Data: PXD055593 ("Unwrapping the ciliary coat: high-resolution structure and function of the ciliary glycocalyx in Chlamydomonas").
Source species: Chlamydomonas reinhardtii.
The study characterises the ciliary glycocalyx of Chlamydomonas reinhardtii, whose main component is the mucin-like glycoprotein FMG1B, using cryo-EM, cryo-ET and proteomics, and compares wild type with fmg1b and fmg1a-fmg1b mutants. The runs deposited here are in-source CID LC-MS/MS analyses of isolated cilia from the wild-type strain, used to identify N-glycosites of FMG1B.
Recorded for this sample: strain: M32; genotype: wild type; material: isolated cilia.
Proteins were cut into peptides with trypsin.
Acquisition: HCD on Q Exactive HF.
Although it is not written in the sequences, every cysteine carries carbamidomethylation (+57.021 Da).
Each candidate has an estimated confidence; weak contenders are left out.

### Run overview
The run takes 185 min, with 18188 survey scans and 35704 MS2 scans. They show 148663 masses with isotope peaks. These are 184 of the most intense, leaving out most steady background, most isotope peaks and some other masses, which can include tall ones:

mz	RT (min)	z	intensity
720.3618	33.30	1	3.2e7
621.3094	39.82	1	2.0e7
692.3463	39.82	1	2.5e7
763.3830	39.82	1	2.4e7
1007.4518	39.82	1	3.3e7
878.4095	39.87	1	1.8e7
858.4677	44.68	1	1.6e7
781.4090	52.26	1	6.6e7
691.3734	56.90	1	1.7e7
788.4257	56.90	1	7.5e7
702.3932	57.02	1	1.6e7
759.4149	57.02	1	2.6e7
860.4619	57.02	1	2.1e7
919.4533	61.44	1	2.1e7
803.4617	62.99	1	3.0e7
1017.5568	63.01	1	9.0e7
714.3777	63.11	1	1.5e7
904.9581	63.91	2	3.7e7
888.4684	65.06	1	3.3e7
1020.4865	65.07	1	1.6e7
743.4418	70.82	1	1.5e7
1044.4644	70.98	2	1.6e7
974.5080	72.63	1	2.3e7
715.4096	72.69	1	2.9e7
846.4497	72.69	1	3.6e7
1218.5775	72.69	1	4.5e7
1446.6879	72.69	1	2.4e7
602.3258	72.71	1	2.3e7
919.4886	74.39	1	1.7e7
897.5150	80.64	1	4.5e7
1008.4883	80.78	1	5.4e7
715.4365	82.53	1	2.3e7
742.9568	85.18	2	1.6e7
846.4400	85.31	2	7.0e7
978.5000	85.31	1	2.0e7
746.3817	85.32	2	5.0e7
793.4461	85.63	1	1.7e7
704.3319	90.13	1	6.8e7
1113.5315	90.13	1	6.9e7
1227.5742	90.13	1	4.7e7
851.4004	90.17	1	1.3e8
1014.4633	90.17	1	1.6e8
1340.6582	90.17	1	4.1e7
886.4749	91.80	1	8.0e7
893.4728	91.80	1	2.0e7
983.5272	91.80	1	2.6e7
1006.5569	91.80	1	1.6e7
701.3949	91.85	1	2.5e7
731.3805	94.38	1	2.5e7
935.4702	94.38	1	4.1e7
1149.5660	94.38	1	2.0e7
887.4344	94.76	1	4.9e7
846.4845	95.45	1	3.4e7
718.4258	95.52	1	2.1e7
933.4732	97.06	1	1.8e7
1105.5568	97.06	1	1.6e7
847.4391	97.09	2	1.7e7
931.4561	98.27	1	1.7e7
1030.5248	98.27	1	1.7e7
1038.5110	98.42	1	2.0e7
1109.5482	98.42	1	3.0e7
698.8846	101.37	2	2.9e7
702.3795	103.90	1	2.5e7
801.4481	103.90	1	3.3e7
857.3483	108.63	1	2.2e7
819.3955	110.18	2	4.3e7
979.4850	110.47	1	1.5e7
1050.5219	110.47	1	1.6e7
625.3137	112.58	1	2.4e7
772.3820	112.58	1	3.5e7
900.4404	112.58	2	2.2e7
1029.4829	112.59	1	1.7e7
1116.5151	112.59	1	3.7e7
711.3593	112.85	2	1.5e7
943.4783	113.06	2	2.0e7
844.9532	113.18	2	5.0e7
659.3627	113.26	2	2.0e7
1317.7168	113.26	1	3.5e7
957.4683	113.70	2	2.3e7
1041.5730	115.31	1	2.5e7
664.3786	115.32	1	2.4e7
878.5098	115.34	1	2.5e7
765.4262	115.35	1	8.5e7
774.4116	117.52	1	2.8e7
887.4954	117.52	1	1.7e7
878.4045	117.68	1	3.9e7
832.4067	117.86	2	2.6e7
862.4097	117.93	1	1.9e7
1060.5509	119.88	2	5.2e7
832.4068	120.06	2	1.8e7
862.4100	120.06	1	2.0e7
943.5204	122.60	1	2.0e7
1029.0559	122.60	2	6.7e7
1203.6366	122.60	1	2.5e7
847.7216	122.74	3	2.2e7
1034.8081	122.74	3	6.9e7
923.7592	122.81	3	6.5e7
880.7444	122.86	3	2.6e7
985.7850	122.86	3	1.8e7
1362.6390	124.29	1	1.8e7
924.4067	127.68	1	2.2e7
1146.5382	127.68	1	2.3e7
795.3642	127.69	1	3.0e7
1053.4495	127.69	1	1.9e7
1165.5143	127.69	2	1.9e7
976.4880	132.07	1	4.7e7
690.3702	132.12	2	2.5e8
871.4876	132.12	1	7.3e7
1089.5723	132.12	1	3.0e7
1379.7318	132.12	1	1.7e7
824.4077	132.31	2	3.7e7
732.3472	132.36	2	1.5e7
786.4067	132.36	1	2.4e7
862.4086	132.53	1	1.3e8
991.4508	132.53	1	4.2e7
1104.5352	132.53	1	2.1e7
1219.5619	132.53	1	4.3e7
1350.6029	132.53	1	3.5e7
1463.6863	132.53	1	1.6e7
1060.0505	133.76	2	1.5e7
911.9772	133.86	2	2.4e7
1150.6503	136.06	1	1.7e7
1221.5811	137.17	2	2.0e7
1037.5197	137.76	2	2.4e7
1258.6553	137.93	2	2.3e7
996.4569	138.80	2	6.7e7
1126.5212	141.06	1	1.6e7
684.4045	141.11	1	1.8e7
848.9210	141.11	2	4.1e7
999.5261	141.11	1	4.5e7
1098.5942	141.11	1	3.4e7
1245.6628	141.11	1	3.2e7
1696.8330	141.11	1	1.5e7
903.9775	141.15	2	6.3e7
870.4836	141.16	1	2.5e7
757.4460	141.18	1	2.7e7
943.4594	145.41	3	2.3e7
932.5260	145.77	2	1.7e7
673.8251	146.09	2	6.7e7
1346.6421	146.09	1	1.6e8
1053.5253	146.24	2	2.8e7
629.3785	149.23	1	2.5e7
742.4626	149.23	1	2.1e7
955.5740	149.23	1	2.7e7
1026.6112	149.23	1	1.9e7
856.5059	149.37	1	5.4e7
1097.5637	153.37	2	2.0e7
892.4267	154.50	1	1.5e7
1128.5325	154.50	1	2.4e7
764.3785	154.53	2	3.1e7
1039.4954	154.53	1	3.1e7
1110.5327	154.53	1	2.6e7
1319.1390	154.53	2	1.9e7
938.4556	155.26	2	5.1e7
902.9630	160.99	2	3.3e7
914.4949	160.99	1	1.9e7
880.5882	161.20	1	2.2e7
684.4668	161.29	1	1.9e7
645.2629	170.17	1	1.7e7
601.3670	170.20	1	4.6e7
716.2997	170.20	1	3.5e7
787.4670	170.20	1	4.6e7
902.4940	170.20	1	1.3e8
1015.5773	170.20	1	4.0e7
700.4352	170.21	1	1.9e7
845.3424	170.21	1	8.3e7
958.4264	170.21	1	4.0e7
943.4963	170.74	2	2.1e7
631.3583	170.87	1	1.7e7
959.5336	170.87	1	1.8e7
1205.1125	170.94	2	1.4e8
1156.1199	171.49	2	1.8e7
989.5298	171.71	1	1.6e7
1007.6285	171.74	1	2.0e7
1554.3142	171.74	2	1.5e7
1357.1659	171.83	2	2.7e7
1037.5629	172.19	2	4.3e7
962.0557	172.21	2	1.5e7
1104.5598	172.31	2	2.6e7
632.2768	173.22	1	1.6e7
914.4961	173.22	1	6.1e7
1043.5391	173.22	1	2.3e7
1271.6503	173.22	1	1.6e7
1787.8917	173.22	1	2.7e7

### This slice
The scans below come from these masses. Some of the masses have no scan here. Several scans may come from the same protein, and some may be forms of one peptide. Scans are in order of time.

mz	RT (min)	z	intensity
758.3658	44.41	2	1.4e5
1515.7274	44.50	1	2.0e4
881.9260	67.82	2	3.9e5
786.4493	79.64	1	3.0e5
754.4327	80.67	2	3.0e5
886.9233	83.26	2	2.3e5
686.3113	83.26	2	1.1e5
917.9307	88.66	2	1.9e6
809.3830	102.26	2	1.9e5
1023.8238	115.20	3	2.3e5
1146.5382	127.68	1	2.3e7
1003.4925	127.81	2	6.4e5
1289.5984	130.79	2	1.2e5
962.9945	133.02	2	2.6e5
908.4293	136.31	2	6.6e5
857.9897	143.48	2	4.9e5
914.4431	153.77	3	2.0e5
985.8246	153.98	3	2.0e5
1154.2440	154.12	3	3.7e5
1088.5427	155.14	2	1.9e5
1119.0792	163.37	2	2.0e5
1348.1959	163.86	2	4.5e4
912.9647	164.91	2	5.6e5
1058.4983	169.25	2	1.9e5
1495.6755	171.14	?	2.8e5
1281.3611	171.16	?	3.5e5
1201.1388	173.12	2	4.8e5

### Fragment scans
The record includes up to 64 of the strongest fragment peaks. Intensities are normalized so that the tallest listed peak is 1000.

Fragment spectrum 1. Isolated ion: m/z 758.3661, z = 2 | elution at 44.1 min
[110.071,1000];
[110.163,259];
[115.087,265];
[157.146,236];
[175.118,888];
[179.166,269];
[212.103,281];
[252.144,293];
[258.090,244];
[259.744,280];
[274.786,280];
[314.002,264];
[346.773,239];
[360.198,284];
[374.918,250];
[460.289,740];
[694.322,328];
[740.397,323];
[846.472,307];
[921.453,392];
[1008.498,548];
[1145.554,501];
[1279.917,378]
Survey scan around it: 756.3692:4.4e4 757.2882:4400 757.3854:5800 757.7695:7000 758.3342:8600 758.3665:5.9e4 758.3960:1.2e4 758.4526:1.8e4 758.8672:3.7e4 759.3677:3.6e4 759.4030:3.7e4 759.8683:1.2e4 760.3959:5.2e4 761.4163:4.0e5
Annotated peaks: 175.118 -> y1 +R, 460.289 -> y4 +ATL, 921.453 -> y9, 1008.498 -> y10 +S, 1145.554 -> y11 +H, 258.090 -> PC internal, 110.071 -> immonium H
Candidate: LPCHSTTSGDATLR (good)
Protein: Flagellar associated protein (CHLRE_03g199500v5, A0A2K3DZI2)

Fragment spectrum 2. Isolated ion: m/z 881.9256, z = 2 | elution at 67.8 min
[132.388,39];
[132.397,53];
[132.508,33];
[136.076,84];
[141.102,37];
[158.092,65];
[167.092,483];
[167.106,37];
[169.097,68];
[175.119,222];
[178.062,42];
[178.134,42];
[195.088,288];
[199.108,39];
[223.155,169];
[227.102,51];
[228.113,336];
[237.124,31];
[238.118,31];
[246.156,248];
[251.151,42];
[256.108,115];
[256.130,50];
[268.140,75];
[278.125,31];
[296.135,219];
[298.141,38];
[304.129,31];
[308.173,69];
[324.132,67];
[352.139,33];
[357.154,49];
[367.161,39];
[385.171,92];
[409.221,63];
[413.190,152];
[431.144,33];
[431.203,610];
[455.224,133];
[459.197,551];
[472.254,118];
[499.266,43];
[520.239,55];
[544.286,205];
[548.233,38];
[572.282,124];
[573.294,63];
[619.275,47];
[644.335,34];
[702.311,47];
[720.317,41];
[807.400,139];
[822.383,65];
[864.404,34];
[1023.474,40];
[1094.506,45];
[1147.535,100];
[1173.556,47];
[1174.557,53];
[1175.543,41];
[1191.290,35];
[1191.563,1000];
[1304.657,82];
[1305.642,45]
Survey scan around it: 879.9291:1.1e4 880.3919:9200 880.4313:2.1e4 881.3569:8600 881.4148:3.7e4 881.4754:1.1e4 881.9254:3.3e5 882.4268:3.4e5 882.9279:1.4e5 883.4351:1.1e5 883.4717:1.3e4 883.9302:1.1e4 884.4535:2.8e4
Annotated peaks: 175.119 -> y1 +R, 246.156 -> y2 +A, 472.254 -> y4 +PE, 573.294 -> y5 +T, 644.335 -> y6 +A, 807.400 -> y7 +Y, 1023.474 -> y9 +SE, 1094.506 -> y10 +A, 1191.563 -> y11 +P, 1304.657 -> y12 +I, 459.197 -> b4, 572.282 -> b5 +I, 158.092 -> y1-NH3, 455.224 -> y4-NH3, 1173.556 -> y11-H2O, 304.129 -> b3-H2O, 237.124 -> a2, 431.203 -> a4, 544.286 -> a5, 141.102 -> PA-CO internal, 167.092 -> GH-CO internal, 169.097 -> PA internal, 195.088 -> GH internal, 199.108 -> TP internal, 223.155 -> HI-CO internal, 227.102 -> PE internal, 238.118 -> PAS-H2O internal, 251.151 -> HI internal, 256.130 -> PAS internal, 278.125 -> TGH-H2O internal, 296.135 -> TGH internal, 298.141 -> PEA internal, 308.173 -> GHI internal, 385.171 -> PASE internal, 409.221 -> TGHI internal, 548.233 -> PASEY internal, 619.275 -> PASEYA internal, 136.076 -> immonium Y, 1174.557 -> y11-H2O isotope
Candidate: YTGHIPASEYATPEAR (firm)
Protein: Flagellar associated protein (CHLRE_03g199500v5, A0A2K3DZI2)

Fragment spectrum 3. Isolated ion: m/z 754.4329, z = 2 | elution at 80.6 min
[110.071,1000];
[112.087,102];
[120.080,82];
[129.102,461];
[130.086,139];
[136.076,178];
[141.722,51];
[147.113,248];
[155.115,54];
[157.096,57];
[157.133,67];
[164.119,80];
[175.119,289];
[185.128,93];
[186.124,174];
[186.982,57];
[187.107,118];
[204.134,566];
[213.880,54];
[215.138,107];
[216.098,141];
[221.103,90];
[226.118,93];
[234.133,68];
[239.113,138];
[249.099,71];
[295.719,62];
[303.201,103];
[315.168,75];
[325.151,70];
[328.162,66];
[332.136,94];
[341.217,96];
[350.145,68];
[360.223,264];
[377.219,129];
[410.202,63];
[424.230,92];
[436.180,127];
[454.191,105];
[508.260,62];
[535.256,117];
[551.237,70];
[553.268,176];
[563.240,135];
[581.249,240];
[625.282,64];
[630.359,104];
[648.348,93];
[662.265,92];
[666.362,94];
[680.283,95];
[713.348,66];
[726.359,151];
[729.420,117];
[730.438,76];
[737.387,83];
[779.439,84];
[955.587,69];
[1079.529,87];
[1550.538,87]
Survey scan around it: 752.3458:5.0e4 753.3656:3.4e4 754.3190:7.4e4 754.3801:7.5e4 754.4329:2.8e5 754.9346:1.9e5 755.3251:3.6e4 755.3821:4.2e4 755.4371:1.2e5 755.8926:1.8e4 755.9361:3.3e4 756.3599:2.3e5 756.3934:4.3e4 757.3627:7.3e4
Annotated peaks: 147.113 -> y1 +K, 204.134 -> y2 +G, 303.201 -> y3 +V, 360.223 -> y4 +G, 630.359 -> y7 +GNV, 729.420 -> y8 +V, 955.587 -> y10 +LI, 187.107 -> b2 +VS, 315.168 -> b3 +Q, 553.268 -> b5 +HT, 666.362 -> b6 +L, 779.439 -> b7 +I, 129.102 -> y1-H2O, 130.086 -> y1-NH3, 186.124 -> y2-H2O, 535.256 -> b5-H2O, 648.348 -> b6-H2O, 157.096 -> VG internal, 215.138 -> TL internal, 216.098 -> SQ internal, 221.103 -> HT-H2O internal, 239.113 -> HT internal, 328.162 -> GNVG internal, 110.071 -> immonium H
Candidate: VSQHTLIVGNVGVGK (firm)
Protein: Dynein-1-beta heavy chain, flagellar inner arm I1 complex (DHC10, Q9MBF8)

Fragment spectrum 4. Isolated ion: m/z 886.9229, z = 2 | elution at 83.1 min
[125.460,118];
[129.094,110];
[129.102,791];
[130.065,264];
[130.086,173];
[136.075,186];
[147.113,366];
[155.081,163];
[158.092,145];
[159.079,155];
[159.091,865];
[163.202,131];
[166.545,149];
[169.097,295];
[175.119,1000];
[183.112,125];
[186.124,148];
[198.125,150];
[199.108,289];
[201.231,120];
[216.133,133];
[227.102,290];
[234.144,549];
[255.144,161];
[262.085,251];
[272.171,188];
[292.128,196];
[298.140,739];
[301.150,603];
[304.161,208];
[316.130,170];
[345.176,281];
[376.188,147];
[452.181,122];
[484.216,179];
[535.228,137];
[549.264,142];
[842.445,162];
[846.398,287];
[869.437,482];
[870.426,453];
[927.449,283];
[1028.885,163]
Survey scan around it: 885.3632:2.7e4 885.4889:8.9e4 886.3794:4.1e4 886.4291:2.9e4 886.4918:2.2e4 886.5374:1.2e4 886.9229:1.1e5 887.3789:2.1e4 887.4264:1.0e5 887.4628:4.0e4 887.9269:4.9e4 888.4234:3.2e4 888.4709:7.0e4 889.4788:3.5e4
Annotated peaks: 147.113 -> y1 +K, 234.144 -> y2 +S, 549.264 -> y4 +WE, 846.398 -> y7 +PAE, 186.124 -> b2 +KG, 301.150 -> b3 +D, 927.449 -> b9, 129.102 -> y1-H2O, 130.086 -> y1-NH3, 216.133 -> y2-H2O, 345.176 -> y3-H2O, 169.097 -> b2-NH3, 298.140 -> PEA internal, 484.216 -> PAEW internal, 159.091 -> immonium W
Candidate: KGDPEASELPAEWESK (good)
Protein: Dynein-1-beta heavy chain, flagellar inner arm I1 complex (DHC10, Q9MBF8)

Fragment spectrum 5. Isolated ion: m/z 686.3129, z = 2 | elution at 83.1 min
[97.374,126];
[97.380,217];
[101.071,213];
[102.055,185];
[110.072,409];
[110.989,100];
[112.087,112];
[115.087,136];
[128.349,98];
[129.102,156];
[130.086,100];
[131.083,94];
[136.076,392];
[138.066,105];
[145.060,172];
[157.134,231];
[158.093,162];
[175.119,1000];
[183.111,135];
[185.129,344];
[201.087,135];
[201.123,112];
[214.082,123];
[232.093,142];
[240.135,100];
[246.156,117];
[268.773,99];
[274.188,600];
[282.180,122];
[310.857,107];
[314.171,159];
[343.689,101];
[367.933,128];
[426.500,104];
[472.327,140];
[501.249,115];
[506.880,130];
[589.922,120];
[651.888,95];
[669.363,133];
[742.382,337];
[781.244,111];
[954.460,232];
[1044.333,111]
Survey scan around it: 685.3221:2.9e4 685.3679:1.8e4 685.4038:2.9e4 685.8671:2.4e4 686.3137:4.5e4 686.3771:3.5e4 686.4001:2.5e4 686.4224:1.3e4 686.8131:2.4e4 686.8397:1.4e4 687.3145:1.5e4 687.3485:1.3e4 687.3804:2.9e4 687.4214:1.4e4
Annotated peaks: 175.119 -> y1 +R, 742.382 -> y5, 954.460 -> y7 +PD, 145.060 -> b2 +SG, 232.093 -> b3 +S, 158.093 -> y1-NH3, 214.082 -> b3-H2O, 110.072 -> immonium H, 112.087 -> immonium R-NH3
Candidate: SGSADPDHWIMR (fair)
Protein: Dynein-1-beta heavy chain, flagellar inner arm I1 complex (DHC10, Q9MBF8), if the peptide is right

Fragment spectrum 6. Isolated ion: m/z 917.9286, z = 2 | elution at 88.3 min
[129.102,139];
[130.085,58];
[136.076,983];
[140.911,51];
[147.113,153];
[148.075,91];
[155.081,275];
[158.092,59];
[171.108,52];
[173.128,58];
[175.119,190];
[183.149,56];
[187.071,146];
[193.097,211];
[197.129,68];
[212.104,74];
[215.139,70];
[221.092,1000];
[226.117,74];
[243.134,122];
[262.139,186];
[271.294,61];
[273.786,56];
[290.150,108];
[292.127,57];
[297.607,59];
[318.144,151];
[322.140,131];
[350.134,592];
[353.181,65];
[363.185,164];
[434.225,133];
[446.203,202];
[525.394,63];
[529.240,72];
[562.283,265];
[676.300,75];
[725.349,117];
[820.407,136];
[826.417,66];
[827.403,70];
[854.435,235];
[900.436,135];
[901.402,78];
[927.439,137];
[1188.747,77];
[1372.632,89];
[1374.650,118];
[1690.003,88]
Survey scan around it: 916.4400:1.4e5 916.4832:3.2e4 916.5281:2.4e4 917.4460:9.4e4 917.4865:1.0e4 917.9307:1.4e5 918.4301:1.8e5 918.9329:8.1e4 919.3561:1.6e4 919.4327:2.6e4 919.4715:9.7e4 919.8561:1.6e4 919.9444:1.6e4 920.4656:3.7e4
Annotated peaks: 147.113 -> y1 +K, 262.139 -> y2 +D, 363.185 -> y3 +T, 434.225 -> y4 +A, 562.283 -> y6 +GA, 725.349 -> y7 +Y, 927.439 -> y9 +TT, 1372.632 -> y13, 221.092 -> b2 +YG, 350.134 -> b3 +E, 129.102 -> y1-H2O, 130.085 -> y1-NH3, 193.097 -> a2, 322.140 -> a3, 155.081 -> PG internal, 187.071 -> GE internal, 215.139 -> EL-CO internal, 243.134 -> EL internal, 292.127 -> YQ internal, 318.144 -> PGY internal, 446.203 -> PGYQ internal, 136.076 -> immonium Y
Candidate: YGELPGYQTTYGAATDK (firm)
Protein: Flagellar associated protein (CHLRE_03g199500v5, A0A2K3DZI2)

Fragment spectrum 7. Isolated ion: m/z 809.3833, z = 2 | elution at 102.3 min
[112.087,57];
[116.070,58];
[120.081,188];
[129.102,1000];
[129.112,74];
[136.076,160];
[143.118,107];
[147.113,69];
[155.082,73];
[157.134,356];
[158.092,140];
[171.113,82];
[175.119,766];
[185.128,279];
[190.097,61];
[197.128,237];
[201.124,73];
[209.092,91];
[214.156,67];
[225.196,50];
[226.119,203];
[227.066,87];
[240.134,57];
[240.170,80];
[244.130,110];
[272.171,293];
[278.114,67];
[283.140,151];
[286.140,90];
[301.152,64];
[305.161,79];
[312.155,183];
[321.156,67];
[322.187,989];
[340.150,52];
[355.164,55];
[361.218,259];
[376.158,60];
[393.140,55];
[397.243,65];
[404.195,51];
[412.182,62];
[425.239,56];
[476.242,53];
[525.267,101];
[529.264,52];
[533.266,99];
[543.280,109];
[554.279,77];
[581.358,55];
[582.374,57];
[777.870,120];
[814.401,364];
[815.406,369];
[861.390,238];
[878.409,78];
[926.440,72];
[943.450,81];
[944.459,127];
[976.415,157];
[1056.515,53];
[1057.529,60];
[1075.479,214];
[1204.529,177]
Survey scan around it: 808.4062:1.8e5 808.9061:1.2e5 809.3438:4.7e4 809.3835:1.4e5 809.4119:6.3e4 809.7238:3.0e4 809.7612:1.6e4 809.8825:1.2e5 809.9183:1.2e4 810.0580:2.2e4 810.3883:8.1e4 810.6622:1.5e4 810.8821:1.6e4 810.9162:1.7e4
Annotated peaks: 175.119 -> y1 +R, 322.187 -> y2 +F, 861.390 -> y6, 976.415 -> y7 +D, 1075.479 -> y8 +V, 1204.529 -> y9 +E, 171.113 -> b2 +LG, 286.140 -> b3 +D, 543.280 -> b5 +KE, 158.092 -> y1-NH3, 305.161 -> y2-NH3, 525.267 -> b5-H2O, 143.118 -> a2, 301.152 -> GDK internal, 393.140 -> DYN internal, 112.087 -> immonium R-NH3, 120.081 -> immonium F, 129.112 -> immonium R, 136.076 -> immonium Y
Candidate: LGDKEVDYNFDFR (firm)
Protein: Dynein-1-beta heavy chain, flagellar inner arm I1 complex (DHC10, Q9MBF8)

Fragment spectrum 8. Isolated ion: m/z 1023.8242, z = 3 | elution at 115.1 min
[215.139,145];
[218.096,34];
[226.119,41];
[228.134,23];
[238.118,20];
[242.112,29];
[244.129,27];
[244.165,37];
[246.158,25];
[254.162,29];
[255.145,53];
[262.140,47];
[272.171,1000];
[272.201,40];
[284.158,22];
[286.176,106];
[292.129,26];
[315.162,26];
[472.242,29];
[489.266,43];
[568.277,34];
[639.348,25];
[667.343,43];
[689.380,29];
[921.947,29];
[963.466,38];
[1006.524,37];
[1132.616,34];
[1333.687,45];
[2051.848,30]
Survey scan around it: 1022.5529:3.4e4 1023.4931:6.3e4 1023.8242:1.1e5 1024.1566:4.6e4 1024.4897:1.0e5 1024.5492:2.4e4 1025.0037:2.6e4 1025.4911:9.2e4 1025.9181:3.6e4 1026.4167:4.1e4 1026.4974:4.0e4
Annotated peaks: 272.171 -> y2 +PR, 254.162 -> y2-H2O, 255.145 -> y2-NH3, 215.139 -> TL internal, 228.134 -> LN internal, 292.129 -> GSF internal
Candidate: M(ox)QADNELNGTGSFAPSNMGDPRFKTLPR isolated at M+2 (speculative); MQADNELNGTGSFAPSNM(ox)GDPRFKTLPR isolated at M+2 (speculative)
Protein: Flagellar associated protein (CHLRE_03g199500v5, A0A2K3DZI2), if the peptide is right

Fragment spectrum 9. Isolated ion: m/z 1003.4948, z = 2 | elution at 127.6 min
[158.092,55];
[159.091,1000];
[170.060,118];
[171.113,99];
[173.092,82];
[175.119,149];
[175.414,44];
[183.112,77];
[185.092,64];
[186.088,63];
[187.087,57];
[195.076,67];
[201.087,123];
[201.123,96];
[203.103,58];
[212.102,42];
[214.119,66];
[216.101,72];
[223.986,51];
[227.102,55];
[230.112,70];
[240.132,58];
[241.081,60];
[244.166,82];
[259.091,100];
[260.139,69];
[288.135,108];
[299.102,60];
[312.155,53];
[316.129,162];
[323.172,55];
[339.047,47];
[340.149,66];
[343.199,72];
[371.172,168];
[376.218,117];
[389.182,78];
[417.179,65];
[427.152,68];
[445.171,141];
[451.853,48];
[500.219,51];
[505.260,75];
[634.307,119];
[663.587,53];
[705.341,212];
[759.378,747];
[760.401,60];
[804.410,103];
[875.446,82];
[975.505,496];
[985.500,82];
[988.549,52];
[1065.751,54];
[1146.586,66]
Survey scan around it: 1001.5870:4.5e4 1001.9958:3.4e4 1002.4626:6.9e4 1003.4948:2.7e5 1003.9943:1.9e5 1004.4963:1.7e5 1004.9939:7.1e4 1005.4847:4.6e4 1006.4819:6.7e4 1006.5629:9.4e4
Annotated peaks: 376.218 -> y3 +TQK, 505.260 -> y4 +E, 634.307 -> y5 +E, 705.341 -> y6 +A, 804.410 -> y7 +V, 875.446 -> y8 +A, 1146.586 -> y11 +ASL, 203.103 -> b2 +TT, 389.182 -> b3 +W, 185.092 -> b2-H2O, 371.172 -> b3-H2O, 500.219 -> b4-H2O, 343.199 -> ASLA internal, 417.179 -> TWE internal, 445.171 -> WEE internal, 159.091 -> immonium W
Candidate: TTWEEVNASLAVAEETQK (firm)
Protein: Dynein-1-beta heavy chain, flagellar inner arm I1 complex (DHC10, Q9MBF8)

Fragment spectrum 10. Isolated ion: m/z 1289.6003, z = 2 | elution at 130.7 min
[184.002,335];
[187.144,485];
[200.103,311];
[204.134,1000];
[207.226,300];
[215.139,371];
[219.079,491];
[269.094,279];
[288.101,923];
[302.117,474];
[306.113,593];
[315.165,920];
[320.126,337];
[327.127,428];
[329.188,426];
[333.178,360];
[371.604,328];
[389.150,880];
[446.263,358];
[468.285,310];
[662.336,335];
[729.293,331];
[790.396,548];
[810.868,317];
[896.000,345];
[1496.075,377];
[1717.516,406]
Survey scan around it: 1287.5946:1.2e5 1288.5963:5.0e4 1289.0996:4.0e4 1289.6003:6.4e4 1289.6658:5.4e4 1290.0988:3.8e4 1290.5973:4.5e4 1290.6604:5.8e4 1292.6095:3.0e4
Annotated peaks: 204.134 -> y2 +GK, 333.178 -> y3 +E, 446.263 -> y4 +I, 662.336 -> y6 +DT, 790.396 -> y7 +Q, 219.079 -> b2 +MS, 306.113 -> b3 +S, 315.165 -> y3-H2O, 288.101 -> b3-H2O, 187.144 -> TI-CO internal, 200.103 -> AQ internal, 215.139 -> TI internal, 302.117 -> SMT-H2O internal, 320.126 -> SMT internal
Candidate: MSSMTINFSAQTSSNSLQDTIEGK isolated at M+1 (fair)
Protein: Dynein-1-beta heavy chain, flagellar inner arm I1 complex (DHC10, Q9MBF8), if the peptide is right

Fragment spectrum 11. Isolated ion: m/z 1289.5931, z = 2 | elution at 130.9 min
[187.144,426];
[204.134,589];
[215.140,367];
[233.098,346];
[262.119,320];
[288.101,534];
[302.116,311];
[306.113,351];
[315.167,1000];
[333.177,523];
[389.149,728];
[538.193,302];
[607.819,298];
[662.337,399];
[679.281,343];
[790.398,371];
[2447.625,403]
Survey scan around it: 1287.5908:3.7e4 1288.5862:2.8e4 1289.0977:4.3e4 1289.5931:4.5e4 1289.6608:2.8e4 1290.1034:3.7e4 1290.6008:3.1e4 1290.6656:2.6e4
Annotated peaks: 204.134 -> y2 +GK, 333.177 -> y3 +E, 662.337 -> y6 +DTI, 790.398 -> y7 +Q, 306.113 -> b3 +MSS, 538.193 -> b5 +MT, 315.167 -> y3-H2O, 288.101 -> b3-H2O, 187.144 -> TI-CO internal, 215.140 -> TI internal, 233.098 -> MT internal
Candidate: MSSMTIN(deam)FSAQTSSNSLQDTIEGK (speculative); MSSMTINFSAQTSSNSLQDTIEGK isolated at M+1 (speculative); MSSMTINFSAQTSSN(deam)SLQDTIEGK (speculative); MSSMTINFSAQ(deam)TSSNSLQDTIEGK (speculative)
Protein: Dynein-1-beta heavy chain, flagellar inner arm I1 complex (DHC10, Q9MBF8)

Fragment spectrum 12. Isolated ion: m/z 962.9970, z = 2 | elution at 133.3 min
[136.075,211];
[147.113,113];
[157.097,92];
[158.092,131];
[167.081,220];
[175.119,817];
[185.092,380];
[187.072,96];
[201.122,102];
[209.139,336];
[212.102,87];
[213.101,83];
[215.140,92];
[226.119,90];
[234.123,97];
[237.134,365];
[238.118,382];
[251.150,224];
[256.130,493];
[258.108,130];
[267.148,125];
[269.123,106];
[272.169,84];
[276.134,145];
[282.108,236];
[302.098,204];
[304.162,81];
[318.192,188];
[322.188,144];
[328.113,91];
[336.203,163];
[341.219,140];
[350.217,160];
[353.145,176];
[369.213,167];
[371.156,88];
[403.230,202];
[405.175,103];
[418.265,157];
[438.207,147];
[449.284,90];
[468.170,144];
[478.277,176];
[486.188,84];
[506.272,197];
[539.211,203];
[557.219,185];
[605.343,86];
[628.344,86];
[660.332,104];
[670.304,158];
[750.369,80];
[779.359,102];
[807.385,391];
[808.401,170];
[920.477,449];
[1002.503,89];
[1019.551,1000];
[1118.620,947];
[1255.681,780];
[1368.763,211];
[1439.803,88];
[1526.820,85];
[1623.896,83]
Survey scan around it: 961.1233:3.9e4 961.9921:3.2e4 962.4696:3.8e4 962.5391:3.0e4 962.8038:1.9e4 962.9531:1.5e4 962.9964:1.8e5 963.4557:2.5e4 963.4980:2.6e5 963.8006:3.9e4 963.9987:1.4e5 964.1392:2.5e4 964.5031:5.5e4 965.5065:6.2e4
Annotated peaks: 175.119 -> y1 +R, 304.162 -> y2 +E, 403.230 -> y3 +V, 660.332 -> y5 +QE, 920.477 -> y7 +LF, 1019.551 -> y8 +V, 1118.620 -> y9 +V, 1255.681 -> y10 +H, 628.344 -> y10++, 1368.763 -> y11 +L, 1439.803 -> y12 +A, 1526.820 -> y13 +S, 1623.896 -> y14 +P, 187.072 -> b2 +AD, 302.098 -> b3 +D, 486.188 -> b5 +PS, 557.219 -> b6 +A, 670.304 -> b7 +L, 158.092 -> y1-NH3, 468.170 -> b5-H2O, 539.211 -> b6-H2O, 157.097 -> PS-CO internal, 167.081 -> PS-H2O internal, 185.092 -> PS internal, 209.139 -> HV-CO internal, 237.134 -> HV internal, 238.118 -> PSA-H2O internal, 251.150 -> LH internal, 256.130 -> PSA internal, 258.108 -> QE internal, 276.134 -> FQ internal, 322.188 -> ALH internal, 328.113 -> DDP internal, 336.203 -> HVV internal, 350.217 -> LHV internal, 369.213 -> PSAL internal, 371.156 -> DPSA internal, 405.175 -> FQE internal, 449.284 -> LHVV internal, 506.272 -> PSALH internal, 605.343 -> PSALHV internal
Candidate: ADDPSALHVVLFQEVER (firm)
Protein: Dynein-1-beta heavy chain, flagellar inner arm I1 complex (DHC10, Q9MBF8)

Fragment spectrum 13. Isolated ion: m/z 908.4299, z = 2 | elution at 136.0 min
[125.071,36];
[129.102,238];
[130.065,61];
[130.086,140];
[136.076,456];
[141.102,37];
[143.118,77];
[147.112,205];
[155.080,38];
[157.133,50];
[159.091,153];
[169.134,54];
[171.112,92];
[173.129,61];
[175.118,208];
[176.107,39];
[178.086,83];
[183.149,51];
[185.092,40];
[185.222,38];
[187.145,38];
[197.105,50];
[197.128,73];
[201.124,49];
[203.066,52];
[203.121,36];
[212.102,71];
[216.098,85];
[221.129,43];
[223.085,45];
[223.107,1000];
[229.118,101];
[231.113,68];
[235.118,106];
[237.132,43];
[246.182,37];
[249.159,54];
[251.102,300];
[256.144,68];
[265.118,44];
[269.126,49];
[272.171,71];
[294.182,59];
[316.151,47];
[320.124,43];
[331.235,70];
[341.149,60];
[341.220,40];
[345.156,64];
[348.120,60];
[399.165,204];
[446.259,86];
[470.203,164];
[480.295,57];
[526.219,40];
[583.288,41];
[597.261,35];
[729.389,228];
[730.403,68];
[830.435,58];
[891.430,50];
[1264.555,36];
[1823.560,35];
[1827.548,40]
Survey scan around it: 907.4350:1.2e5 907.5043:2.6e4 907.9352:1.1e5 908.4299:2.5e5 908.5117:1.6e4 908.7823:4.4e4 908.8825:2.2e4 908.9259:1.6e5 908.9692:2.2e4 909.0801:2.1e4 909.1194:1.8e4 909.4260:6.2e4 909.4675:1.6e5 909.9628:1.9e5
Annotated peaks: 147.112 -> y1 +K, 331.235 -> y3 +AL, 446.259 -> y4 +D, 729.389 -> y6 +PW, 830.435 -> y7 +T, 251.102 -> b2 +SY, 129.102 -> y1-H2O, 130.086 -> y1-NH3, 223.107 -> a2, 201.124 -> LD-CO internal, 203.066 -> DS internal, 229.118 -> LD internal, 316.151 -> LDS internal, 399.165 -> PWD internal, 470.203 -> PWDA internal, 583.288 -> PWDAL internal, 136.076 -> immonium Y, 159.091 -> immonium W
Candidate: SYLDSYEQTPWDALK (good)
Protein: Dynein-1-beta heavy chain, flagellar inner arm I1 complex (DHC10, Q9MBF8)

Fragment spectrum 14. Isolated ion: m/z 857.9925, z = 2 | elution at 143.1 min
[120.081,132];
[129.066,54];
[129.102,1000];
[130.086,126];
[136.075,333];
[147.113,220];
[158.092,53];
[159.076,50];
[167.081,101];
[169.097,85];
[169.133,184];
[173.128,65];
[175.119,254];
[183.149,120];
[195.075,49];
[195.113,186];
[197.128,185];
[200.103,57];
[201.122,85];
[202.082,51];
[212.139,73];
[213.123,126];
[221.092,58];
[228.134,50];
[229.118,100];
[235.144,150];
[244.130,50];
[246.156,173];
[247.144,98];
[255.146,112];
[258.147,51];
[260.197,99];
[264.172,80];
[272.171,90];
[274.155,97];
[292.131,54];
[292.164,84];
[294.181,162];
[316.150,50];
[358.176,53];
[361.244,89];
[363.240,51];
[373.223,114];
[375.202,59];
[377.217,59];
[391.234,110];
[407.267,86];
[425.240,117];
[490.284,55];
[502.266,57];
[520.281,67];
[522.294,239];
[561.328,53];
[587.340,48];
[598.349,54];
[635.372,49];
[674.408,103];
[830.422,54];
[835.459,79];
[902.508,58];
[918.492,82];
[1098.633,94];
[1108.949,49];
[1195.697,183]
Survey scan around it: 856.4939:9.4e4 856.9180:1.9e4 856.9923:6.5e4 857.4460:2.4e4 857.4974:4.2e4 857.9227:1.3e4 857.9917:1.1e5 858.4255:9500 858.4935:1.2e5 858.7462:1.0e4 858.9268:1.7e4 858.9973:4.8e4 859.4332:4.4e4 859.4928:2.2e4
Annotated peaks: 147.113 -> y1 +K, 260.197 -> y2 +L, 361.244 -> y3 +T, 490.284 -> y4 +E, 561.328 -> y5 +A, 674.408 -> y6 +L, 902.508 -> y8 +LD, 1098.633 -> y10 +PV, 1195.697 -> y11 +P, 598.349 -> y11++, 292.164 -> b2 +KY, 391.234 -> b3 +V, 520.281 -> b4 +E, 129.102 -> y1-H2O, 130.086 -> y1-NH3, 274.155 -> b2-H2O, 373.223 -> b3-H2O, 502.266 -> b4-H2O, 264.172 -> a2, 363.240 -> a3, 294.181 -> PPV internal, 407.267 -> PPVL internal, 425.240 -> PVLD internal, 522.294 -> PPVLD internal, 635.372 -> PPVLDL internal, 136.075 -> immonium Y
Candidate: KYVEPPVLDLAETLK (firm)
Protein: Dynein-1-beta heavy chain, flagellar inner arm I1 complex (DHC10, Q9MBF8)

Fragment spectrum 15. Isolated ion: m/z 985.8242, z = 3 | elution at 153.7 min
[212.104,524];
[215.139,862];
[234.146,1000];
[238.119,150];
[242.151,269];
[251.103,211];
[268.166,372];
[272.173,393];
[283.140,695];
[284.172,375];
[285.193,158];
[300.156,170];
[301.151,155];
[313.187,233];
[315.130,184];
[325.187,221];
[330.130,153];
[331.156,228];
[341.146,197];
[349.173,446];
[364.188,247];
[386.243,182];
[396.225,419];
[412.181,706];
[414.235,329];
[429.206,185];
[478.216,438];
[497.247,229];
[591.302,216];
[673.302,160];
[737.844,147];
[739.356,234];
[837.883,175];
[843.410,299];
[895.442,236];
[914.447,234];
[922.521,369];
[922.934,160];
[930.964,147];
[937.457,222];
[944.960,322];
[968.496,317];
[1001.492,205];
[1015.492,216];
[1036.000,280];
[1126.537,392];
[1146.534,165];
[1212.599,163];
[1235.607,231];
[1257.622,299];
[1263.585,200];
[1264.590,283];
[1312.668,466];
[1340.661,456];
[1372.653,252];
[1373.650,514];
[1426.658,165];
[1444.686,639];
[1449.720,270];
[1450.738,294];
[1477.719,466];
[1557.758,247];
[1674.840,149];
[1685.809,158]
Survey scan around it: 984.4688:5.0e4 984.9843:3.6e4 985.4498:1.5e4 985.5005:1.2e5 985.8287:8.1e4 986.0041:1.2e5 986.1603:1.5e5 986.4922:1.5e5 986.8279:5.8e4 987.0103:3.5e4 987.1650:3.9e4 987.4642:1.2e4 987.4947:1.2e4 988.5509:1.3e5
Annotated peaks: 234.146 -> y2 +SK, 349.173 -> y3 +D, 478.216 -> y4 +E, 591.302 -> y5 +I, 914.447 -> y25+++, 215.139 -> b2 +TL, 1212.599 -> b12, 1340.661 -> b13 +Q, 1477.719 -> b14 +H, 739.356 -> b14++, 944.960 -> b18++, 1001.492 -> b19++ +I, 1126.537 -> b21++ +SY, 331.156 -> y3-H2O, 1557.758 -> b15-NH3, 1036.000 -> b20-H2O++, 1312.668 -> a13, 1449.720 -> a14, 283.140 -> PNA internal, 315.130 -> NAE internal, 341.146 -> PAGD internal, 364.188 -> ISY internal, 412.181 -> PNAE internal, 497.247 -> PAGDR internal
Candidate: TLPAGDRPEAFGQHPNAEISYLIEDSK (good)
Protein: Dynein-1-beta heavy chain, flagellar inner arm I1 complex (DHC10, Q9MBF8)

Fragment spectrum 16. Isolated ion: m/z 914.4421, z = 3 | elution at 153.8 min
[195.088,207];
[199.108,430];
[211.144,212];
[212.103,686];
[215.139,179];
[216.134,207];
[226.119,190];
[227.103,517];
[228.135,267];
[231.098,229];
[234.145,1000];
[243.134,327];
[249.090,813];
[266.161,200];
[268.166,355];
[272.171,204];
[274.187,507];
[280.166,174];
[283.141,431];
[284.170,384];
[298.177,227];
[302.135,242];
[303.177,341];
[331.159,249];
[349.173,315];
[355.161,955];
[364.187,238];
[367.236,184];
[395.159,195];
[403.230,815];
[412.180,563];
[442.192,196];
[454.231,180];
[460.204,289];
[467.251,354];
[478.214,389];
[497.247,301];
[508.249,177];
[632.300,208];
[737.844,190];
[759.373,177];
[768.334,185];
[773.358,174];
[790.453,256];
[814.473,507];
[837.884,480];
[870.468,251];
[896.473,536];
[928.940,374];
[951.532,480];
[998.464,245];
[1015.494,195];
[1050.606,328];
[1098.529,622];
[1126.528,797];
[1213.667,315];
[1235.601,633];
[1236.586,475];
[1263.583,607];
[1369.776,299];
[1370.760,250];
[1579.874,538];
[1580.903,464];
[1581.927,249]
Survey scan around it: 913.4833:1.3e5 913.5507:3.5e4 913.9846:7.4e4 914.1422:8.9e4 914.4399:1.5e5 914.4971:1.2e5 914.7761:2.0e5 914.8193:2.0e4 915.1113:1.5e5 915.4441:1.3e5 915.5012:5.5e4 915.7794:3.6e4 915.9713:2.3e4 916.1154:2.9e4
Relative to scan 15, the neutral mass is about 214.15 Da lighter. The peaks in common include that scan's y2, y3 and y4. Shifted by that mass, divided by the ion's charge: scan 15's b12 to 998.464 (b10 here), b13 to 1126.528 (b11 here), b14 to 1263.583 (b12 here), b18++ to 837.884 (b16++ here).
Annotated peaks: 234.145 -> y2 +SK, 349.173 -> y3 +D, 478.214 -> y4 +E, 226.119 -> b3 +PAG, 497.247 -> b5 +DR, 998.464 -> b10, 1126.528 -> b11 +Q, 1263.583 -> b12 +H, 632.300 -> b12++, 737.844 -> b14++ +PN, 773.358 -> b15++ +A, 837.884 -> b16++ +E, 216.134 -> y2-H2O, 331.159 -> y3-H2O, 460.204 -> y4-H2O, 231.098 -> y4-NH3++, 928.940 -> b18-H2O++, 1098.529 -> a11, 283.141 -> PNA internal, 364.187 -> ISY internal, 412.180 -> PNAE internal
Candidate: PAGDRPEAFGQHPNAEISYLIEDSK (good)
Protein: Dynein-1-beta heavy chain, flagellar inner arm I1 complex (DHC10, Q9MBF8)

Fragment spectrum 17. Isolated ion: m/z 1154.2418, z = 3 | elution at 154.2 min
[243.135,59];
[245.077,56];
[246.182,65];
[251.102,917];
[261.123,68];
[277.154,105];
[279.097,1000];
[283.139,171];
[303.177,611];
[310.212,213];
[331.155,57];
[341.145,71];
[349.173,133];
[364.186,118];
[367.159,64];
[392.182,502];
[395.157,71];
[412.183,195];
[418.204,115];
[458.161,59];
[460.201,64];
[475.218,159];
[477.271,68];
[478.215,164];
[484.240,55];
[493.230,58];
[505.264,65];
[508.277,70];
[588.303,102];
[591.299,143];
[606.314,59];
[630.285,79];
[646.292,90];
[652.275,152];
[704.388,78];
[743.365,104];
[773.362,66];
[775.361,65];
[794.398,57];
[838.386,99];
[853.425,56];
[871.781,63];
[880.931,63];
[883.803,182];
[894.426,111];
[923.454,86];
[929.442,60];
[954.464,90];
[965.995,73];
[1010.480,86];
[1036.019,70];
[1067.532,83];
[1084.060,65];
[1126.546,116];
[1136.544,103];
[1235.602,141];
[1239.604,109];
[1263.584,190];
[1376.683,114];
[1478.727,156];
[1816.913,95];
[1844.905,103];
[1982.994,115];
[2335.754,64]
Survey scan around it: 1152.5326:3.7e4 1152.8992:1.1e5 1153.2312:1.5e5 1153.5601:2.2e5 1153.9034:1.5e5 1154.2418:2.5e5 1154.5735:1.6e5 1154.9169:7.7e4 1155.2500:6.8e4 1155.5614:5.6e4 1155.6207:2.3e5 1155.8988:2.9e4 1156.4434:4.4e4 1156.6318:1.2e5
Annotated peaks: 349.173 -> y3 +DSK, 478.215 -> y4 +E, 591.299 -> y5 +I, 704.388 -> y6 +L, 1478.727 -> y13, 279.097 -> b2 +DY, 392.182 -> b3 +I, 505.264 -> b4 +L, 606.314 -> b5 +T, 1844.905 -> b17, 460.201 -> y4-H2O, 588.303 -> b5-H2O, 251.102 -> a2, 364.186 -> a3, 477.271 -> a4, 1816.913 -> a17, 243.135 -> EI internal, 245.077 -> ED internal, 277.154 -> YI internal, 283.139 -> PNA internal, 341.145 -> PAGD internal, 412.183 -> PNAE internal, 493.230 -> EISY internal, 630.285 -> PEAFGQ internal
Candidate: DYILTLPAGDRPEAFGQHPNAEISYLIEDSK isolated at M+1 (tentative); DYILTLPAGDRPEAFGQ(deam)HPNAEISYLIEDSK (speculative); DYILTLPAGDRPEAFGQHPN(deam)AEISYLIEDSK (speculative)
Protein: Dynein-1-beta heavy chain, flagellar inner arm I1 complex (DHC10, Q9MBF8)

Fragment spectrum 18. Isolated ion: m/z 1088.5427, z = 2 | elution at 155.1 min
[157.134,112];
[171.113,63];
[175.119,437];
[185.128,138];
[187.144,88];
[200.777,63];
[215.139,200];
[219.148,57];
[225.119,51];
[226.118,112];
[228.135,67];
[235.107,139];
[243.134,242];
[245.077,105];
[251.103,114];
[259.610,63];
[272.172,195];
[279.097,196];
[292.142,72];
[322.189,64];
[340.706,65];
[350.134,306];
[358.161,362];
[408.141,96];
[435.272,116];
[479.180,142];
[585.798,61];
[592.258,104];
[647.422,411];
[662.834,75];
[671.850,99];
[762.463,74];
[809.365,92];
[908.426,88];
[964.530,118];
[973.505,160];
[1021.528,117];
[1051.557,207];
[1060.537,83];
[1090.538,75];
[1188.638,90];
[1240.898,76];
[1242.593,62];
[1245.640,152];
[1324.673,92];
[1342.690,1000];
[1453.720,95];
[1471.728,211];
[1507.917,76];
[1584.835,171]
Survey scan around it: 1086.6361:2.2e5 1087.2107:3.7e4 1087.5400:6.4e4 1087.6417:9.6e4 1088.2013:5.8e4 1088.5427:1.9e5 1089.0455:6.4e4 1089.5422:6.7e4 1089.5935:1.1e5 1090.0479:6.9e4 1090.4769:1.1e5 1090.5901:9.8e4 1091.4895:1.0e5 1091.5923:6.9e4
Annotated peaks: 175.119 -> y1 +R, 322.189 -> y2 +F, 435.272 -> y3 +L, 647.422 -> y5 +LV, 762.463 -> y6 +D, 964.530 -> y8 +AM, 1051.557 -> y9 +S, 1188.638 -> y10 +H, 1245.640 -> y11 +G, 1342.690 -> y12 +P, 671.850 -> y12++, 1471.728 -> y13 +E, 1584.835 -> y14 +L, 243.134 -> b2 +LE, 358.161 -> b3 +D, 592.258 -> b5 +YA, 585.798 -> y10-H2O++, 1324.673 -> y12-H2O, 662.834 -> y12-H2O++, 1453.720 -> y13-H2O, 225.119 -> b2-H2O, 215.139 -> a2, 157.134 -> AL-CO internal, 185.128 -> AL internal, 235.107 -> YA internal, 245.077 -> ED internal, 251.103 -> DY-CO internal, 279.097 -> DY internal, 292.142 -> PGH internal, 350.134 -> DYA internal, 408.141 -> EDY internal, 479.180 -> EDYA internal
Candidate: LEDYALEPGHSAMDLVLFR (firm)
Protein: Dynein-1-beta heavy chain, flagellar inner arm I1 complex (DHC10, Q9MBF8)

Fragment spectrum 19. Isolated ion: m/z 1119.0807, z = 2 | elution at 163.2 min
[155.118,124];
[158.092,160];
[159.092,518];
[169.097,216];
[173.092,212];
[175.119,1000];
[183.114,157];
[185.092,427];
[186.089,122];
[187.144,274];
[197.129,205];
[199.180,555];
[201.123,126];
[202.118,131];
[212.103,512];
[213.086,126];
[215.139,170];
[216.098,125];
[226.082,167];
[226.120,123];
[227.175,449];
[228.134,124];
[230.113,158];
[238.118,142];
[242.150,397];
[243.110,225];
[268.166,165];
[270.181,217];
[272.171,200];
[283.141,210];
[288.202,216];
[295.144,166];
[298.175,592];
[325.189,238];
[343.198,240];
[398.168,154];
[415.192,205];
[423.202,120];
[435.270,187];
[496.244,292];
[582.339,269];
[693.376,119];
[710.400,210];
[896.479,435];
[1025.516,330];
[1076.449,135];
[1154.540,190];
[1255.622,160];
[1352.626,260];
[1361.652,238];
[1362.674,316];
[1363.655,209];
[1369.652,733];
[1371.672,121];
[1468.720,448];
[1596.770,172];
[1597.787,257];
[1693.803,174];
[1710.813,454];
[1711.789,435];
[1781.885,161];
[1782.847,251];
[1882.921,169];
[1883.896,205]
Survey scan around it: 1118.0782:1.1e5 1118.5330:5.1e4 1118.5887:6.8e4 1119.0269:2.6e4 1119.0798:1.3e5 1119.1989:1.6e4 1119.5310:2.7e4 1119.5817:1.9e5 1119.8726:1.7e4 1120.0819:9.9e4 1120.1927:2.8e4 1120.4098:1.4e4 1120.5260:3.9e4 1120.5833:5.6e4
Annotated peaks: 175.119 -> y1 +R, 288.202 -> y2 +L, 435.270 -> y3 +F, 582.339 -> y4 +F, 710.400 -> y5 +Q, 896.479 -> y6 +W, 1025.516 -> y7 +E, 1154.540 -> y8 +E, 1255.622 -> y9 +T, 1369.652 -> y10 +N, 1468.720 -> y11 +V, 1596.770 -> y12 +Q, 1710.813 -> y13 +N, 1781.885 -> y14 +A, 1882.921 -> y15 +T, 227.175 -> b2 +IL, 158.092 -> y1-NH3, 693.376 -> y5-NH3, 1352.626 -> y10-NH3, 1693.803 -> y13-NH3, 199.180 -> a2, 173.092 -> TA internal, 186.089 -> AN internal, 202.118 -> QT-CO internal, 212.103 -> QT-H2O internal, 216.098 -> NT internal, 228.134 -> QV internal, 230.113 -> QT internal, 242.150 -> LQ internal, 243.110 -> NQ internal, 295.144 -> FF internal, 325.189 -> LQT-H2O internal, 343.198 -> LQT internal, 415.192 -> QTAN internal, 423.202 -> QFF internal, 159.092 -> immonium W
Candidate: ILQTANQVNTEEWQFFLR (firm)
Protein: Dynein-1-beta heavy chain, flagellar inner arm I1 complex (DHC10, Q9MBF8)

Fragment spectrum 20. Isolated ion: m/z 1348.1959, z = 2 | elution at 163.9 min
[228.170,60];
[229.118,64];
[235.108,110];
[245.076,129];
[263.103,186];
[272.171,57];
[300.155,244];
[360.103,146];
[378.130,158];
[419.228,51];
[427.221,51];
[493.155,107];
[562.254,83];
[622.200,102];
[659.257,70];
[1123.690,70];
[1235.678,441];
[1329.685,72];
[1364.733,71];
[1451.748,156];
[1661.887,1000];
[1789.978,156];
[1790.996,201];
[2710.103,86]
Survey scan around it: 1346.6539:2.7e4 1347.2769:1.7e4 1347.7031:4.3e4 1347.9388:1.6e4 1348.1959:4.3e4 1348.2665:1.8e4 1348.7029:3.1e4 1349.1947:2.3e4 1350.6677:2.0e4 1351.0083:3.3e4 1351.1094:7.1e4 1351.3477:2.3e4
Annotated peaks: 1235.678 -> y11, 1364.733 -> y12 +E, 1451.748 -> y13 +S, 1661.887 -> y15 +PL, 1789.978 -> y16 +K, 300.155 -> b3 +LAD, 562.254 -> b5 +FD, 659.257 -> b6-H2O, 228.170 -> VK internal, 229.118 -> EV internal, 235.108 -> DF-CO internal, 245.076 -> DE internal, 263.103 -> DF internal, 360.103 -> DDE internal, 378.130 -> DFD internal, 427.221 -> PLSE internal, 493.155 -> DFDD internal, 1790.996 -> y16 isotope
Candidate: LADFDDEVKPLSEPITMATIGIYR isolated at M+1 (good)
Protein: Dynein-1-beta heavy chain, flagellar inner arm I1 complex (DHC10, Q9MBF8)

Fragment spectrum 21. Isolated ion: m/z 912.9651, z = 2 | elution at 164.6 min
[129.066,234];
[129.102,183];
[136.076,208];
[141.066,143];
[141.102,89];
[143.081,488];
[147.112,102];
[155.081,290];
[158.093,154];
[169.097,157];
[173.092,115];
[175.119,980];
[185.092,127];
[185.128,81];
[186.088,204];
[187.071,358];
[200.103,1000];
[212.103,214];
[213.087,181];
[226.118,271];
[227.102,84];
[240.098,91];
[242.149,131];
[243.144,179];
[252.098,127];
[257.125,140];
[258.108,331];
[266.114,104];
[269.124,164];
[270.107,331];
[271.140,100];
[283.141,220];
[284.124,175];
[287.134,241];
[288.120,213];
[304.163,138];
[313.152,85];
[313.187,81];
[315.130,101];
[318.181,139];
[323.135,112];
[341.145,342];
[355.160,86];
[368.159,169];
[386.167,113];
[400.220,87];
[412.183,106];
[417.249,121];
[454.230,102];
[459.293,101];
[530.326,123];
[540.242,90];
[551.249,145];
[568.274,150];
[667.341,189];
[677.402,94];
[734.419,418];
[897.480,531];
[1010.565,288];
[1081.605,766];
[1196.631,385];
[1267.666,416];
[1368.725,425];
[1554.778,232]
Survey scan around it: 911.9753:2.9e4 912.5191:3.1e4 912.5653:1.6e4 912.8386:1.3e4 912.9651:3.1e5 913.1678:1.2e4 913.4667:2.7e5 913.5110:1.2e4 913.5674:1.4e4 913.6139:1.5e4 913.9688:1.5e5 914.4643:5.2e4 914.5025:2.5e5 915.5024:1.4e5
Annotated peaks: 175.119 -> y1 +R, 304.163 -> y2 +E, 417.249 -> y3 +L, 530.326 -> y4 +L, 677.402 -> y5 +F, 734.419 -> y6 +G, 897.480 -> y7 +Y, 1010.565 -> y8 +L, 1081.605 -> y9 +A, 1196.631 -> y10 +D, 1267.666 -> y11 +A, 1368.725 -> y12 +T, 1554.778 -> y14 +GE, 143.081 -> b2 +AA, 200.103 -> b3 +G, 271.140 -> b4 +A, 158.093 -> y1-NH3, 287.134 -> y2-NH3, 400.220 -> y3-NH3, 540.242 -> b7-H2O, 243.144 -> a4, 129.066 -> AG internal, 155.081 -> TA-H2O internal, 173.092 -> TA internal, 185.128 -> AL internal, 186.088 -> GAG internal, 187.071 -> GE internal, 240.098 -> AGE-H2O internal, 257.125 -> AGAG internal, 258.108 -> AGE internal, 270.107 -> GET-H2O internal, 288.120 -> GET internal, 315.130 -> GAGE internal, 318.181 -> GFL internal, 368.159 -> YGF internal, 136.076 -> immonium Y
Candidate: AAGAGETADALYGFLLER (firm)
Protein: Dynein-1-beta heavy chain, flagellar inner arm I1 complex (DHC10, Q9MBF8)

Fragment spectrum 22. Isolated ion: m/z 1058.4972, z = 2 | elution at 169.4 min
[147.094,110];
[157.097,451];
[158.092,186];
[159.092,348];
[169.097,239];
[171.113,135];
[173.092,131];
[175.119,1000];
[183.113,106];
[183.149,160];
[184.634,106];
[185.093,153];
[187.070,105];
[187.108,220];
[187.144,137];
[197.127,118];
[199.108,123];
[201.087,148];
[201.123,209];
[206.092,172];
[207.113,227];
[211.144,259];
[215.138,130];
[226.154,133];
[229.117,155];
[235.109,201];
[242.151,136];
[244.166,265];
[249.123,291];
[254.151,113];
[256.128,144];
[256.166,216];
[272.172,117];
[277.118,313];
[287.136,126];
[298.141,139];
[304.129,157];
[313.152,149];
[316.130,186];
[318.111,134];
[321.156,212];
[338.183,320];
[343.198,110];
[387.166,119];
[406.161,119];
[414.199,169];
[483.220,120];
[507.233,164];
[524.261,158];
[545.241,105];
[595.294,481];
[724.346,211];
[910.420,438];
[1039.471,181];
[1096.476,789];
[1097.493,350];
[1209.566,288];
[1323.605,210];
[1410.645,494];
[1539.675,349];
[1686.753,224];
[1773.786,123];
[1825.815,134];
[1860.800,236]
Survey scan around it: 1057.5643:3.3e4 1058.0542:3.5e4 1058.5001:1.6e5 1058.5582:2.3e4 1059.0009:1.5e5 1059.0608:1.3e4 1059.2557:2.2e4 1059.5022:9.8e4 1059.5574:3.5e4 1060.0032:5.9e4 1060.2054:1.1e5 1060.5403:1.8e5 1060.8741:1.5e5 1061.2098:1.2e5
Annotated peaks: 175.119 -> y1 +R, 338.183 -> y2 +Y, 524.261 -> y3 +W, 595.294 -> y4 +A, 724.346 -> y5 +E, 910.420 -> y6 +W, 1039.471 -> y7 +E, 1096.476 -> y8 +G, 1209.566 -> y9 +L, 1323.605 -> y10 +N, 1410.645 -> y11 +S, 1539.675 -> y12 +E, 1686.753 -> y13 +F, 1773.786 -> y14 +S, 1860.800 -> y15 +S, 157.097 -> b2 +GV, 256.166 -> b3 +V, 343.198 -> b4 +S, 158.092 -> y1-NH3, 321.156 -> y2-NH3, 507.233 -> y3-NH3, 169.097 -> VS-H2O internal, 171.113 -> LG internal, 173.092 -> EA-CO internal, 187.070 -> GE internal, 187.108 -> VS internal, 201.087 -> EA internal, 207.113 -> SF-CO internal, 235.109 -> SF internal, 249.123 -> FE-CO internal, 277.118 -> FE internal, 316.130 -> EW internal, 387.166 -> WEA internal, 414.199 -> NLGE internal, 159.092 -> immonium W
Candidate: GVVSSFESNLGEWEAWYR (firm)
Protein: Dynein-1-beta heavy chain, flagellar inner arm I1 complex (DHC10, Q9MBF8)

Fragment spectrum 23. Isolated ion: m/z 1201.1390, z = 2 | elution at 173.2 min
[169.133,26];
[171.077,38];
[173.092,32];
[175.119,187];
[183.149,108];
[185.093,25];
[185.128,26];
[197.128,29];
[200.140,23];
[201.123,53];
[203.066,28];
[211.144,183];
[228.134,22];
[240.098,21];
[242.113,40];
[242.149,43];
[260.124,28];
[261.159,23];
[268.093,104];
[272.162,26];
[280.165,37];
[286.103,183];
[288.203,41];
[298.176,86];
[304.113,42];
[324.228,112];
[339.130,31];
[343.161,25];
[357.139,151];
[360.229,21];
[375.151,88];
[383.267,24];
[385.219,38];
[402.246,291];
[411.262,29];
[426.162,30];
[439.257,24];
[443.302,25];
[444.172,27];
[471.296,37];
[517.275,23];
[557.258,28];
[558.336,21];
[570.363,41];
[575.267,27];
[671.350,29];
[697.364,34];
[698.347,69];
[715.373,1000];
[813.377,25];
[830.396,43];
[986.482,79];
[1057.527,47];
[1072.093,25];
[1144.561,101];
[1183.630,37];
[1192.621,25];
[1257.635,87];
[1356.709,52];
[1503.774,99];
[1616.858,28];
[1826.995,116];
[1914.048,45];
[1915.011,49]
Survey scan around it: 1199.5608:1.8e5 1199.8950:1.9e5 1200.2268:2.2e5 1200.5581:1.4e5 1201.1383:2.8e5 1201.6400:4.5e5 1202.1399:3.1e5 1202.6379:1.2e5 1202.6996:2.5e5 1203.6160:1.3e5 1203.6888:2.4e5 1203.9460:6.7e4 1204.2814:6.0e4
Annotated peaks: 175.119 -> y1 +R, 288.203 -> y2 +L, 402.246 -> y3 +N, 517.275 -> y4 +D, 715.373 -> y6 +PT, 830.396 -> y7 +D, 986.482 -> y9 +GV, 1057.527 -> y10 +A, 1144.561 -> y11 +S, 1257.635 -> y12 +L, 1356.709 -> y13 +V, 1503.774 -> y14 +F, 1616.858 -> y15 +I, 1826.995 -> y17 +PL, 1914.048 -> y18 +S, 203.066 -> b2 +DS, 304.113 -> b3 +T, 375.151 -> b4 +A, 575.267 -> b6 +LS, 385.219 -> y3-NH3, 697.364 -> y6-H2O, 698.347 -> y6-NH3, 813.377 -> y7-NH3, 286.103 -> b3-H2O, 357.139 -> b4-H2O, 557.258 -> b6-H2O, 1192.621 -> prec-NH3++, 173.092 -> TA internal, 183.149 -> PL-CO internal, 185.093 -> SP internal, 185.128 -> AL internal, 200.140 -> NL-CO internal, 201.123 -> LS internal, 211.144 -> PL internal, 228.134 -> NL internal, 242.113 -> STA-H2O internal, 260.124 -> STA internal, 261.159 -> IF internal, 272.162 -> ALS internal, 280.165 -> LSP-H2O internal, 298.176 -> LSP internal, 324.228 -> PLI internal, 343.161 -> DNL internal, 360.229 -> IFV internal, 411.262 -> LSPL internal, 471.296 -> PLIF internal, 570.363 -> PLIFV internal
Candidate: DSTALSPLIFVLSAGVDPTDNLR (firm)
Protein: Dynein-1-beta heavy chain, flagellar inner arm I1 complex (DHC10, Q9MBF8)

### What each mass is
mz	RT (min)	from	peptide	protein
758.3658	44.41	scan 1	LPCHSTTSGDATLR	Flagellar associated protein (A0A2K3DZI2)
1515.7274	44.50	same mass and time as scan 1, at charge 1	LPCHSTTSGDATLR	Flagellar associated protein (A0A2K3DZI2)
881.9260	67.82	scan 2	YTGHIPASEYATPEAR	Flagellar associated protein (A0A2K3DZI2)
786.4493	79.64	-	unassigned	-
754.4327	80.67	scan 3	VSQHTLIVGNVGVGK	DHC10
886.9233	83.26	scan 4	KGDPEASELPAEWESK	DHC10
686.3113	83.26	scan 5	SGSADPDHWIMR (uncertain)	DHC10, if the peptide is right
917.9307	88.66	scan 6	YGELPGYQTTYGAATDK	Flagellar associated protein (A0A2K3DZI2)
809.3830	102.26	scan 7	LGDKEVDYNFDFR	DHC10
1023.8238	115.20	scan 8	M(ox)QADNELNGTGSFAPSNMGDPRFKTLPR isolated at M+2 (only a guess)	Flagellar associated protein (A0A2K3DZI2), if the peptide is right
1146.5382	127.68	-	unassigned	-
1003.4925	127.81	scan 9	TTWEEVNASLAVAEETQK	DHC10
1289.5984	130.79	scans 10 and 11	MSSMTINFSAQTSSNSLQDTIEGK isolated at M+1 (uncertain)	DHC10, if the peptide is right
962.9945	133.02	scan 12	ADDPSALHVVLFQEVER	DHC10
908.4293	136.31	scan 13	SYLDSYEQTPWDALK	DHC10
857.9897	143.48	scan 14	KYVEPPVLDLAETLK	DHC10
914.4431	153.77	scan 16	PAGDRPEAFGQHPNAEISYLIEDSK	DHC10
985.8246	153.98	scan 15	TLPAGDRPEAFGQHPNAEISYLIEDSK	DHC10
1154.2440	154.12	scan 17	DYILTLPAGDRPEAFGQHPNAEISYLIEDSK isolated at M+1 (modification uncertain)	DHC10
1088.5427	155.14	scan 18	LEDYALEPGHSAMDLVLFR	DHC10
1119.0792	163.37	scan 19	ILQTANQVNTEEWQFFLR	DHC10
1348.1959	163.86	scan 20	LADFDDEVKPLSEPITMATIGIYR isolated at M+1	DHC10
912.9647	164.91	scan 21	AAGAGETADALYGFLLER	DHC10
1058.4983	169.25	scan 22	GVVSSFESNLGEWEAWYR	DHC10
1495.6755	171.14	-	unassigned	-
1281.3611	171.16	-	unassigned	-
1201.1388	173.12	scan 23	DSTALSPLIFVLSAGVDPTDNLR	DHC10

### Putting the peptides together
- Scans 1, 2 and 6: 3 peptides of Flagellar associated protein (CHLRE_03g199500v5, A0A2K3DZI2). These scans cover residues 217-233, 322-337 and 390-403 of its 483 residues. Scan 8 may belong here too.
- Scans 3, 4, 7, 9, 11, 12, 13, 14, 15, 16, 17, 18, 19, 20, 21, 22 and 23: 17 peptides of Dynein-1-beta heavy chain, flagellar inner arm I1 complex (DHC10, Q9MBF8). These scans cover residues 2489-2503, 2519-2542, 2655-2678, 2806-2824, 2950-2967, 3556-3568, 3667-3684, 3780-3797, 3835-3868, 3901-3938, 4109-4123, 4183-4213 and 4266-4282 of its 4513 residues. Scans 5 and 10 may belong here too.